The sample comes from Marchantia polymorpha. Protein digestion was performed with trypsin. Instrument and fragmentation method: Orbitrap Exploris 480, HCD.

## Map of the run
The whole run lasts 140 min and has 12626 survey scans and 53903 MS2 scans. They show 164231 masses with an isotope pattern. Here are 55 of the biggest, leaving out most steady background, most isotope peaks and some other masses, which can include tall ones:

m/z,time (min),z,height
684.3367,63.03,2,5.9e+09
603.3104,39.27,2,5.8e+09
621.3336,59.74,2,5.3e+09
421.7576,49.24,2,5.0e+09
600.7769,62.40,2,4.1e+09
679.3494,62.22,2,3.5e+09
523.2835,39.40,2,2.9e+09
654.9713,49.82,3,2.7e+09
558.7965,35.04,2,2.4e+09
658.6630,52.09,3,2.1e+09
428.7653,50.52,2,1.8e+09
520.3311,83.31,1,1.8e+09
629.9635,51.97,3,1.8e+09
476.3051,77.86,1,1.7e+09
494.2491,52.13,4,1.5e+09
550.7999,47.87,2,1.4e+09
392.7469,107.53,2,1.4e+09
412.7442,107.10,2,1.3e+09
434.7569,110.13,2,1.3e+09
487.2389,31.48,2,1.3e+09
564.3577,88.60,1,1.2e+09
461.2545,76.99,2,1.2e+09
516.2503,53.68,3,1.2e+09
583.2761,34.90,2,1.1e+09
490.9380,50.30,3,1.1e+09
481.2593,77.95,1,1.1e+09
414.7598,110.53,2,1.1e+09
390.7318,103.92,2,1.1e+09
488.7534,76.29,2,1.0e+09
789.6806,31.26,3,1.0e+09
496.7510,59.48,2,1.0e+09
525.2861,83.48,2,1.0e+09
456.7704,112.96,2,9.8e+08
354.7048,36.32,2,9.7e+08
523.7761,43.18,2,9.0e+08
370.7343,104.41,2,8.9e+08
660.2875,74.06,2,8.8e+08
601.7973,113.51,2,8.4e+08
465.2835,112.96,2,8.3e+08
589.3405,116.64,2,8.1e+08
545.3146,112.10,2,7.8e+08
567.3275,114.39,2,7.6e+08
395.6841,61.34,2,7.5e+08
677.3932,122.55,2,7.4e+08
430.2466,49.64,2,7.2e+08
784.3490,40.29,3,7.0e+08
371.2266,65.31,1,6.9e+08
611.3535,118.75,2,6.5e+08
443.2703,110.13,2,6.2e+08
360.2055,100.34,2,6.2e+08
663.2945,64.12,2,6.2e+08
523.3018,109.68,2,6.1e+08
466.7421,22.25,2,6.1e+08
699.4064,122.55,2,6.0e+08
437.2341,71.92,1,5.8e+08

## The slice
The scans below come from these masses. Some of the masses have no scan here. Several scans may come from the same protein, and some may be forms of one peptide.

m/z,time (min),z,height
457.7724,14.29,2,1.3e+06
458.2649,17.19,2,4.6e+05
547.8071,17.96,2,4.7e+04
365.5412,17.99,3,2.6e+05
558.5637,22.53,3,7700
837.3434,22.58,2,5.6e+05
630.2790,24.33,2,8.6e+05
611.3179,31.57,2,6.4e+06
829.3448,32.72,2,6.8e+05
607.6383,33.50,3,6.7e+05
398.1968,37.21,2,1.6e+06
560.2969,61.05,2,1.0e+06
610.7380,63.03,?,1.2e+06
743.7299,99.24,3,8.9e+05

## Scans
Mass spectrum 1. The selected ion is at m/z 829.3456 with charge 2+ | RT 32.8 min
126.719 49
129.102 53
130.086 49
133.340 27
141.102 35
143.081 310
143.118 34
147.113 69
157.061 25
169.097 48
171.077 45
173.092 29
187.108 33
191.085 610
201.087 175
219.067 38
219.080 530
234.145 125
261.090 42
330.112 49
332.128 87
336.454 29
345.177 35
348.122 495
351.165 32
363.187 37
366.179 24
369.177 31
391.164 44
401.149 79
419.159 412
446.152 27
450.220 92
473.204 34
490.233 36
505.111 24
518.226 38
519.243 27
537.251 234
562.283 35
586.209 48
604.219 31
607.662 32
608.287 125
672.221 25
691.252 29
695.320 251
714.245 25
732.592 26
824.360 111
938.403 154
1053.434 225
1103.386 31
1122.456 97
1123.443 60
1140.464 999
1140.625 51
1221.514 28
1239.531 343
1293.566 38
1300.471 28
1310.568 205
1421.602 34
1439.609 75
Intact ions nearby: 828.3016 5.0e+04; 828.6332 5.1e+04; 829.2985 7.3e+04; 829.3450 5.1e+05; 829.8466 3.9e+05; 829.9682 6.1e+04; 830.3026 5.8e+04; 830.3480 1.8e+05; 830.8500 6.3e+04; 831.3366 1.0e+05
Peptide call: SMEAVSDNESASSESK (confidence 0.99)
Source protein: C2H2-type domain-containing protein (AXG93_2294s1380, A0A176WEI8)
Peak identities: y1-18 = 129.102, y1-17 = 130.086, y1 = 147.113, int VS-18 = 169.097, int EA-28 = 173.092, int VS = 187.108, a2 = 191.085, int EA = 201.087, b2 = 219.080, y2 = 234.145, int ME = 261.090, b3-18 = 330.112, int MEA = 332.128, y3-18 = 345.177, b3 = 348.122, y3 = 363.187, a4 = 391.164, b4-18 = 401.149, b4 = 419.159, int SDNE = 446.152, y4 = 450.220, a5 = 490.233, b5 = 518.226, y5-18 = 519.243, y5 = 537.251, y6 = 608.287, y7 = 695.320, y8 = 824.360, y9 = 938.403, y10 = 1053.434, y11-18 = 1122.456, y11-17 = 1123.443, y11 = 1140.464, y12-18 = 1221.514, y12 = 1239.531, y13 = 1310.568, y14-18 = 1421.602, y14 = 1439.609

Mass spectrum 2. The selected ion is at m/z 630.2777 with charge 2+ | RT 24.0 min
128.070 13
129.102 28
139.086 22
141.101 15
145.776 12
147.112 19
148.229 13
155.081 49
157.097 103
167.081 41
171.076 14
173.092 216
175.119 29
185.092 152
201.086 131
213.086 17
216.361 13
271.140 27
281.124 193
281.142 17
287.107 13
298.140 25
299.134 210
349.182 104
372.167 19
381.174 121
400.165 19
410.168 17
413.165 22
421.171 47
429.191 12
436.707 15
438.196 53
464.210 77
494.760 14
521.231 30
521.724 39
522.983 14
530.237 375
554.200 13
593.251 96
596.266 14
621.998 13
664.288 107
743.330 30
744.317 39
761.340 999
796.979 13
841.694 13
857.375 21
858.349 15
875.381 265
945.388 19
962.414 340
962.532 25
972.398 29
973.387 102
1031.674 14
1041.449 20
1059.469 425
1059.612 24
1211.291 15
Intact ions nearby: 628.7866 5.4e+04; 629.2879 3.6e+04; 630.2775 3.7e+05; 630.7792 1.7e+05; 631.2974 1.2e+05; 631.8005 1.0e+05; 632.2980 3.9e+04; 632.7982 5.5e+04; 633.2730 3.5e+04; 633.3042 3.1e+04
Peptide call: AEPSNPAEDSSR (confidence 0.99)
Source protein: C2H2-type domain-containing protein (AXG93_2294s1380, A0A176WEI8)
Peak identities: int PS-28 = 157.097, int PS-18 = 167.081, a2 = 173.092, y1 = 175.119, int PS = 185.092, b2 = 201.086, int PSN-18 = 281.124, b3 = 298.140, int PSN = 299.134, y3 = 349.182, y7-18^2+ = 372.167, y7^2+ = 381.174, int PAED = 413.165, y8-18^2+ = 429.191, y8^2+ = 438.196, y4 = 464.210, y10-18^2+ = 521.231, y10-17^2+ = 521.724, y10^2+ = 530.237, y5 = 593.251, b6 = 596.266, y6 = 664.288, y7-18 = 743.330, y7-17 = 744.317, y7 = 761.340, y8-18 = 857.375, y8-17 = 858.349, y8 = 875.381, y9-17 = 945.388, y9 = 962.414, y10-18 = 1041.449, y10 = 1059.469

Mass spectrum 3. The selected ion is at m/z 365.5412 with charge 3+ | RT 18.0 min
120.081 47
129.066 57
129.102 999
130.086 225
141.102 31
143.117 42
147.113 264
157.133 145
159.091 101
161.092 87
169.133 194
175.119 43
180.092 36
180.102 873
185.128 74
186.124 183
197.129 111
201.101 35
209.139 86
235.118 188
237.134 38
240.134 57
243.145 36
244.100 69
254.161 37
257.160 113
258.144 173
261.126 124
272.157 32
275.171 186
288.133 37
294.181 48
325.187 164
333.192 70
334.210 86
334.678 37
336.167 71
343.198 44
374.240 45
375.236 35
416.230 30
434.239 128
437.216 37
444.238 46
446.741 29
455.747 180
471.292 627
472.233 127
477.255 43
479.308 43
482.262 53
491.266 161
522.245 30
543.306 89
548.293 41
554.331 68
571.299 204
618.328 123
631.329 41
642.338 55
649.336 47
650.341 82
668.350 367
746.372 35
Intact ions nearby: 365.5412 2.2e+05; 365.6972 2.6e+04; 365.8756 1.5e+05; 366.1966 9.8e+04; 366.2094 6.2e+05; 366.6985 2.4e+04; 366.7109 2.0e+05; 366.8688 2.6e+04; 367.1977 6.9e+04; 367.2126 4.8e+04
Peptide call: IAGGKPHTWK (confidence 0.99)
Source protein: C2H2-type domain-containing protein (AXG93_2294s1380, A0A176WEI8)
Peak identities: y1-18 = 129.102, y1-17 = 130.086, y1 = 147.113, a2 = 157.133, imm(W) = 159.091, b2 = 185.128, int GGK = 243.145, y2 = 333.192, y5^2+ = 334.678, int PHT = 336.167, y3-18 = 416.230, y3 = 434.239, y8-18^2+ = 446.741, y8^2+ = 455.747, y9-18^2+ = 482.262, y9^2+ = 491.266, int PHTW = 522.245, y4 = 571.299, y5-18 = 650.341, y5 = 668.350

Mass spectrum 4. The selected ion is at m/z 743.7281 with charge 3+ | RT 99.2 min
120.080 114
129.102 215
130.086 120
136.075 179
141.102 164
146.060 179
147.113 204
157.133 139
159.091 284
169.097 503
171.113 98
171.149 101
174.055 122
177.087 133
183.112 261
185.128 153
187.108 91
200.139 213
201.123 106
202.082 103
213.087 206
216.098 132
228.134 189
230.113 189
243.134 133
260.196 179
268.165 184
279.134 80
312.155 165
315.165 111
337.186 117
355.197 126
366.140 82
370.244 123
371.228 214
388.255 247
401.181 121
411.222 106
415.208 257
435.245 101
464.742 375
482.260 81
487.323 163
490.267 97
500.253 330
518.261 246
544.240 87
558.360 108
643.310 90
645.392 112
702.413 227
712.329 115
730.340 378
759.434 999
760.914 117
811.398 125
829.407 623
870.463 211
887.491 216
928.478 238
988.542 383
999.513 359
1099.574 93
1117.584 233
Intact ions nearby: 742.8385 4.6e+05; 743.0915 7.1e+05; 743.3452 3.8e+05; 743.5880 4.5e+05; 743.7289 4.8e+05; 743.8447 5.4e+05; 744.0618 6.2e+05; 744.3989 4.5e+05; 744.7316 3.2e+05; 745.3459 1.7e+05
Peptide call: PAVSYPDVVALETQGGSAVQLK (confidence 0.99)
Source protein: C2H2-type domain-containing protein (AXG93_2294s1380, A0A176WEI8)
Peak identities: y1-18 = 129.102, y1-17 = 130.086, imm(Y) = 136.075, a2 = 141.102, y1 = 147.113, int AL-28 = 157.133, b2 = 169.097, int AV = 171.113, int AL = 185.128, int VS = 187.108, int VQ-28 = 200.139, int GGS = 202.082, int PD = 213.087, int GSA = 216.098, int VQ = 228.134, int TQ = 230.113, int LE = 243.134, y2 = 260.196, b3 = 268.165, int PDV = 312.155, int GSAV = 315.165, b4-18 = 337.186, b4 = 355.197, y3-18 = 370.244, y3-17 = 371.228, y3 = 388.255, int PDVV = 411.222, y9-18^2+ = 435.245, int PDVVA = 482.260, y4 = 487.323, a5 = 490.267, b5-18 = 500.253, b5 = 518.261, y5 = 558.360, y6 = 645.392, y7 = 702.413, b7-18 = 712.329, b7 = 730.340, y8 = 759.434, b8-18 = 811.398, b8 = 829.407, y9-17 = 870.463, y9 = 887.491, b9 = 928.478, y10 = 988.542, b10 = 999.513, y11-18 = 1099.574, y11 = 1117.584

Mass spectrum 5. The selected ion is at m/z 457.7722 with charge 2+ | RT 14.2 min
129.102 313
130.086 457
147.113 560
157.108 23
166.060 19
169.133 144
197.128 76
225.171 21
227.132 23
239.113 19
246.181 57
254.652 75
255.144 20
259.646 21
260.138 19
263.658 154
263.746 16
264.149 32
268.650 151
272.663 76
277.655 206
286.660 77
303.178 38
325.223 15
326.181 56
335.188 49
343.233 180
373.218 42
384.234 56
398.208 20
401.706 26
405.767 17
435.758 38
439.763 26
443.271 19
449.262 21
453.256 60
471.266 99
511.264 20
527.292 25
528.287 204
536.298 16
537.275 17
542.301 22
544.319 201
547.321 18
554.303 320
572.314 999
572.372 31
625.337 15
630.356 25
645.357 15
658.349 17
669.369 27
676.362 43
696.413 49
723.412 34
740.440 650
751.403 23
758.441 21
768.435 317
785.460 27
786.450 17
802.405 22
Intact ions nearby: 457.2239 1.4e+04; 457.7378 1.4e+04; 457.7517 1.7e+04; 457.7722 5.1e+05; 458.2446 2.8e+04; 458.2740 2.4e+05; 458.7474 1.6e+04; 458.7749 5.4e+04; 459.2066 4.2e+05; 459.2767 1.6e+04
Peptide call: RINSTPVK (confidence 0.99)
Source protein: C2H2-type domain-containing protein (AXG93_2294s1380, A0A176WEI8)
Peak identities: y1-18 = 129.102, y1-17 = 130.086, y1 = 147.113, int PV-28 = 169.133, int PV = 197.128, b4-18^2+ = 227.132, y2 = 246.181, b5-18^2+ = 277.655, b5^2+ = 286.660, y3-18 = 325.223, b6-18^2+ = 326.181, b6^2+ = 335.188, y3 = 343.233, b3 = 384.234, a4 = 443.271, precursor-17^2+ = 449.262, b4-18 = 453.256, b4 = 471.266, a5 = 544.319, b5-18 = 554.303, b5 = 572.314, y6 = 645.357, b6 = 669.369, a7 = 740.440, b7-17 = 751.403, y7 = 758.441, b7 = 768.435

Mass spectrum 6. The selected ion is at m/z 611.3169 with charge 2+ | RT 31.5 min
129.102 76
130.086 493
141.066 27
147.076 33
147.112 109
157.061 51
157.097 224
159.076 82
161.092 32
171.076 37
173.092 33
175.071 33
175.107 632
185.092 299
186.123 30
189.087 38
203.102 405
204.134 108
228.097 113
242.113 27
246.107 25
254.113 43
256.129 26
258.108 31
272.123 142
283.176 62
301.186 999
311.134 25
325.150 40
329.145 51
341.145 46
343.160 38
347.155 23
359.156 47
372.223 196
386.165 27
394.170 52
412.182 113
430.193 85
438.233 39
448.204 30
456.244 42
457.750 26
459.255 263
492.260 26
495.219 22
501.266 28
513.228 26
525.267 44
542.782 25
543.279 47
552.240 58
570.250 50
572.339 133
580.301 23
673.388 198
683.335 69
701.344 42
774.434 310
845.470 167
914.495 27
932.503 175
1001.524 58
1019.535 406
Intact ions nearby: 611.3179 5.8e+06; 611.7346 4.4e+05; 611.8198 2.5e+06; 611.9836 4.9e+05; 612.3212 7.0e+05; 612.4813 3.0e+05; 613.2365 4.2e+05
Peptide call: TTSSATTISAPGK (confidence 0.99)
Source protein: C2H2-type domain-containing protein (AXG93_2294s1380, A0A176WEI8)
Peak identities: y1-18 = 129.102, y1-17 = 130.086, int SA-18 = 141.066, int SS-28 = 147.076, y1 = 147.112, int SS-18 = 157.061, int SA = 159.076, int TS-28 = 161.092, int TS-18 = 171.076, int AT = 173.092, int SS = 175.071, a2 = 175.107, b2-18 = 185.092, y2-18 = 186.123, int TS = 189.087, b2 = 203.102, y2 = 204.134, int SSA-18 = 228.097, int SSA = 246.107, int SAP = 256.129, b3-18 = 272.123, y3-18 = 283.176, y3 = 301.186, int TSSA = 347.155, b4-18 = 359.156, y4 = 372.223, b5-18 = 430.193, b5 = 448.204, y10-18^2+ = 457.750, y5 = 459.255, y11-18^2+ = 501.266, y6 = 572.339, y7 = 673.388, y8 = 774.434, y9 = 845.470, y10-18 = 914.495, y10 = 932.503, y11-18 = 1001.524, y11 = 1019.535

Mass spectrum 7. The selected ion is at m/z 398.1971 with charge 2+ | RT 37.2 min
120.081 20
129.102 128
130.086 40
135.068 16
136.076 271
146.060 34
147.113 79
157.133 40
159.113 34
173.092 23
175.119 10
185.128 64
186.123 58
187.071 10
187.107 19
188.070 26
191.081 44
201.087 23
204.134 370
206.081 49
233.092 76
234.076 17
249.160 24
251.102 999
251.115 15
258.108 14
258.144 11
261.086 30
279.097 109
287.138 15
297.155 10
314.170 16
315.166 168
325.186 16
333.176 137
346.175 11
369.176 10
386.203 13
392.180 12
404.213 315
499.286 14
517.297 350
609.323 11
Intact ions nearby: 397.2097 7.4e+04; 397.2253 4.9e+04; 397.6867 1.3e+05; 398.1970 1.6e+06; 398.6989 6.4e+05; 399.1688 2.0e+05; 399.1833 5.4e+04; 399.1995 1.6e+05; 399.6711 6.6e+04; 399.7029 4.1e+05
Peptide call: DYLAEGK (confidence 0.99)
Source protein: C2H2-type domain-containing protein (AXG93_2294s1380, A0A176WEI8)
Peak identities: y1-18 = 129.102, y1-17 = 130.086, imm(Y) = 136.076, y1 = 147.113, int LA-28 = 157.133, int AE-28 = 173.092, int LA = 185.128, y2-18 = 186.123, int EG = 187.071, y2-17 = 187.107, int AE = 201.087, y2 = 204.134, a2 = 251.102, int AEG = 258.108, b2-18 = 261.086, b2 = 279.097, int LAE = 314.170, y3-18 = 315.166, y3 = 333.176, y4-18 = 386.203, b3 = 392.180, y4 = 404.213, y5-18 = 499.286, y5 = 517.297

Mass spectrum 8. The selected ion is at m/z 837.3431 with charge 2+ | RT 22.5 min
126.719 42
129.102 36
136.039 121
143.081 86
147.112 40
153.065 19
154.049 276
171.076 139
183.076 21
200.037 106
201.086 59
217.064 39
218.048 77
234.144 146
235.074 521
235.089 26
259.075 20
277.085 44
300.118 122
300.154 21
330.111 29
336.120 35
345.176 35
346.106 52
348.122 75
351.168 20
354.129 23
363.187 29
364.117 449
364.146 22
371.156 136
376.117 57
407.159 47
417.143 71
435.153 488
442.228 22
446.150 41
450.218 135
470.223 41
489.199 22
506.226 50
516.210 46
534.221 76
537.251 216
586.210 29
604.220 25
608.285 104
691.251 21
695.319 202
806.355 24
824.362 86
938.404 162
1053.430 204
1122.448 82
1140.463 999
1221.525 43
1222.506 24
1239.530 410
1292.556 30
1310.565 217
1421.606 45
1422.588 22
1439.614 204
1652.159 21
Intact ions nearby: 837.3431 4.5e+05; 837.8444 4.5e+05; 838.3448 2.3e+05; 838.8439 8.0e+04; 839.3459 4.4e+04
Compared with scan 1, this peptide measures about 16.00 Da heavier. Shared peaks include that scan's y7, y8, y9, y10, y11, y12, y13 and y14. Moved by the same mass: that scan's b2 to 235.074, b3 to 364.117, b4 to 435.153, b5 to 534.221.
Peptide call: SM[Oxidation]EAVSDNESASSESK (confidence 0.99)
Source protein: C2H2-type domain-containing protein (AXG93_2294s1380, A0A176WEI8)
Peak identities: y1-18 = 129.102, y1 = 147.112, b2-64 = 171.076, int EA-18 = 183.076, int EA = 201.086, b2-18 = 217.064, y2 = 234.144, b2 = 235.074, int M[Oxidation]E-18 = 259.075, int M[Oxidation]E = 277.085, b3-64 = 300.118, int EAV = 300.154, int M[Oxidation]EA-18 = 330.111, a3 = 336.120, y3-18 = 345.176, b3-18 = 346.106, int M[Oxidation]EA = 348.122, y3 = 363.187, b3 = 364.117, b4-64 = 371.156, a4 = 407.159, b4-18 = 417.143, b4 = 435.153, int SDNE = 446.150, y4 = 450.218, b5-64 = 470.223, a5 = 506.226, b5-18 = 516.210, b5 = 534.221, y5 = 537.251, y6 = 608.285, y7 = 695.319, y8-18 = 806.355, y8 = 824.362, y9 = 938.404, y10 = 1053.430, y11-18 = 1122.448, y11 = 1140.463, y12-18 = 1221.525, y12-17 = 1222.506, y12 = 1239.530, y13-18 = 1292.556, y13 = 1310.565, y14-18 = 1421.606, y14-17 = 1422.588, y14 = 1439.614

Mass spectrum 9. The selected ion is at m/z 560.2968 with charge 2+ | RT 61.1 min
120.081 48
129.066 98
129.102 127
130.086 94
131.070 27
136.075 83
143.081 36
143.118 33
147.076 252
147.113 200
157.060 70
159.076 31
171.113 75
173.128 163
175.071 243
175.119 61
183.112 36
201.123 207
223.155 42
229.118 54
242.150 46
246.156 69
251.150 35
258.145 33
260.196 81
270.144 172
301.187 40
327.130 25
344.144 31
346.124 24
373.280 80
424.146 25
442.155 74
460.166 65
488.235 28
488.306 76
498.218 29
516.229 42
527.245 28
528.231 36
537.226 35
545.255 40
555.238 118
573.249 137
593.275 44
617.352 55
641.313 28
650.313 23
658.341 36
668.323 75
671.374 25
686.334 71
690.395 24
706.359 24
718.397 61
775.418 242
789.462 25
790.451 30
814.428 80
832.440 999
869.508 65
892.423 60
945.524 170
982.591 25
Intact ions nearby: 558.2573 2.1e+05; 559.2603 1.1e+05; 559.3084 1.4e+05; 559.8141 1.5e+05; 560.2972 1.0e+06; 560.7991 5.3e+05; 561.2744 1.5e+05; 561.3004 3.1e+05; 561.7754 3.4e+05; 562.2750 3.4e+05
Peptide call: SSLGGTEDLIK (confidence 0.99)
Source protein: C2H2-type domain-containing protein (AXG93_2294s1380, A0A176WEI8)
Peak identities: y1-18 = 129.102, y1-17 = 130.086, int LG-28 = 143.118, a2 = 147.076, y1 = 147.113, b2-18 = 157.060, int GT = 159.076, int LG = 171.113, int SL-28 = 173.128, b2 = 175.071, int SL-18 = 183.112, int SL = 201.123, int SLG = 258.145, y2 = 260.196, b3-18 = 270.144, int TED = 346.124, y3 = 373.280, y4 = 488.306, y5 = 617.352, y6 = 718.397, y7 = 775.418, y8-18 = 814.428, y8 = 832.440, y9 = 945.524
Probably co-isolated: DLDALTSEEK, charge 2, m/z 560.77; its peaks: b2 = 229.118, b3 = 344.144, y5 = 593.275, y6 = 706.359, y8 = 892.423

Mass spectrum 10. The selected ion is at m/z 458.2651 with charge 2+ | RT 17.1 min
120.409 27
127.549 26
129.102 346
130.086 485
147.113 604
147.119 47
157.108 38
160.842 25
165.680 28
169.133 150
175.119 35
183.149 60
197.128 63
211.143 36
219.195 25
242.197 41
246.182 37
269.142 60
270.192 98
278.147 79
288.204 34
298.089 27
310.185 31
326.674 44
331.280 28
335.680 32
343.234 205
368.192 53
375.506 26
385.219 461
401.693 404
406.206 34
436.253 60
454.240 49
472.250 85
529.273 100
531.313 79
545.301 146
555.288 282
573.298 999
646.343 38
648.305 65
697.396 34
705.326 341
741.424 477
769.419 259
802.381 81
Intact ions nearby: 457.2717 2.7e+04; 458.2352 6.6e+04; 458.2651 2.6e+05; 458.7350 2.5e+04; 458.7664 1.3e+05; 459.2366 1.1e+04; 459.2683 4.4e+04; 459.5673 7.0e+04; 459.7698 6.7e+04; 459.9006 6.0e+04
Relative to scan 5, the neutral mass is about 0.99 Da heavier. The peaks in common include that scan's y1, y2 and y3. Shifted by that mass, divided by the ion's charge: that scan's b3 to 385.219, b4 to 472.250, b5 to 573.298, b6^2+ to 335.680, b7 to 769.419.
Peptide call: RIN[Deamidated]STPVK (confidence 0.99)
Source protein: C2H2-type domain-containing protein (AXG93_2294s1380, A0A176WEI8)
Peak identities: y1-18 = 129.102, y1-17 = 130.086, y1 = 147.113, int PV-28 = 169.133, int PV = 197.128, a2 = 242.197, y2 = 246.182, b2 = 270.192, b5-18^2+ = 278.147, b6-18^2+ = 326.674, b6^2+ = 335.680, y3 = 343.234, b3-17 = 368.192, b3 = 385.219, b4-18 = 454.240, b4 = 472.250, y5 = 531.313, a5 = 545.301, b5-18 = 555.288, b5 = 573.298, y6 = 646.343, a7 = 741.424, b7 = 769.419

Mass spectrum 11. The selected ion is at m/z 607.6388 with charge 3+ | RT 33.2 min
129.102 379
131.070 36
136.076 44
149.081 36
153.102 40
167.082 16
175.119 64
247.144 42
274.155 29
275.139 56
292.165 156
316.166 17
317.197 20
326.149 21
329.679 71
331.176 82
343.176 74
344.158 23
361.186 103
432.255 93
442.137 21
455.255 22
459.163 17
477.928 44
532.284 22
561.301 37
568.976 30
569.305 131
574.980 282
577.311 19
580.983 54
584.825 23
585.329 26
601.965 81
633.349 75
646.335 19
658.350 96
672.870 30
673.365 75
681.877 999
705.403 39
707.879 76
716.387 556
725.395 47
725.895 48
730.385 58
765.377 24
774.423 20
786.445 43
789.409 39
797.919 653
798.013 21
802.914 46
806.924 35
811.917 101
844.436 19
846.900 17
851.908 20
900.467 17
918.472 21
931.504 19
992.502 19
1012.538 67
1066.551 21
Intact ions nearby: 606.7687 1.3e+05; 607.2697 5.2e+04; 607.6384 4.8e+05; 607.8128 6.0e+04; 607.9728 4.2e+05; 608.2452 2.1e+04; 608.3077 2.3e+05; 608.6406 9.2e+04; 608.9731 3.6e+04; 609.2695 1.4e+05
Peptide call: KYS[Phospho]PPRPEKPEGVTR (confidence 0.99)
Source protein: C2H2-type domain-containing protein (AXG93_2294s1380, A0A176WEI8)
Peak identities: imm(Y) = 136.076, y1 = 175.119, b2-18 = 274.155, b2-17 = 275.139, b2 = 292.165, y6^2+ = 329.679, b3-98 = 361.186, y4 = 432.255, b3-17 = 442.137, b3 = 459.163, y5 = 561.301, precursor-98^3+ = 574.980, int PPRPE = 577.311, y10^2+ = 584.825, y10^2+ isotope = 585.329, precursor-17^3+ = 601.965, y11^2+ = 633.349, y6 = 658.350, y12-18^2+ = 672.870, y12-17^2+ = 673.365, y12^2+ = 681.877, int PPRPEK = 705.403, y13-98^2+ = 716.387, y13^2+ = 765.377, y7 = 786.445, y14-98^2+ = 797.919, y14^2+ = 846.900, y9 = 1012.538

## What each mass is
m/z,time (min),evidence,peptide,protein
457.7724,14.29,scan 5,RINSTPVK,C2H2-type domain-containing protein (A0A176WEI8)
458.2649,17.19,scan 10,RIN[Deamidated]STPVK,C2H2-type domain-containing protein (A0A176WEI8)
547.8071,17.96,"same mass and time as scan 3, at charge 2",IAGGKPHTWK,C2H2-type domain-containing protein (A0A176WEI8)
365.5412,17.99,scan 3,IAGGKPHTWK,C2H2-type domain-containing protein (A0A176WEI8)
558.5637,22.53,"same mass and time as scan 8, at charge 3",SM[Oxidation]EAVSDNESASSESK,C2H2-type domain-containing protein (A0A176WEI8)
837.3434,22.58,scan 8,SM[Oxidation]EAVSDNESASSESK,C2H2-type domain-containing protein (A0A176WEI8)
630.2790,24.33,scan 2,AEPSNPAEDSSR,C2H2-type domain-containing protein (A0A176WEI8)
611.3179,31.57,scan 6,TTSSATTISAPGK,C2H2-type domain-containing protein (A0A176WEI8)
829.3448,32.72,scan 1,SMEAVSDNESASSESK,C2H2-type domain-containing protein (A0A176WEI8)
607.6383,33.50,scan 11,KYS[Phospho]PPRPEKPEGVTR,C2H2-type domain-containing protein (A0A176WEI8)
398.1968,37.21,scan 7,DYLAEGK,C2H2-type domain-containing protein (A0A176WEI8)
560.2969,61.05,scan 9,SSLGGTEDLIK,C2H2-type domain-containing protein (A0A176WEI8)
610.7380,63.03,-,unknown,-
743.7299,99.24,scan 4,PAVSYPDVVALETQGGSAVQLK,C2H2-type domain-containing protein (A0A176WEI8)

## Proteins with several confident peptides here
- Scans 1, 2, 3, 4, 5, 6, 7, 8, 9, 10 and 11: 9 peptides of C2H2-type domain-containing protein (AXG93_2294s1380, A0A176WEI8). These scans cover residues 72-82, 128-139, 142-157, 182-203, 277-289, 382-404 and 431-447 of its 1153 residues.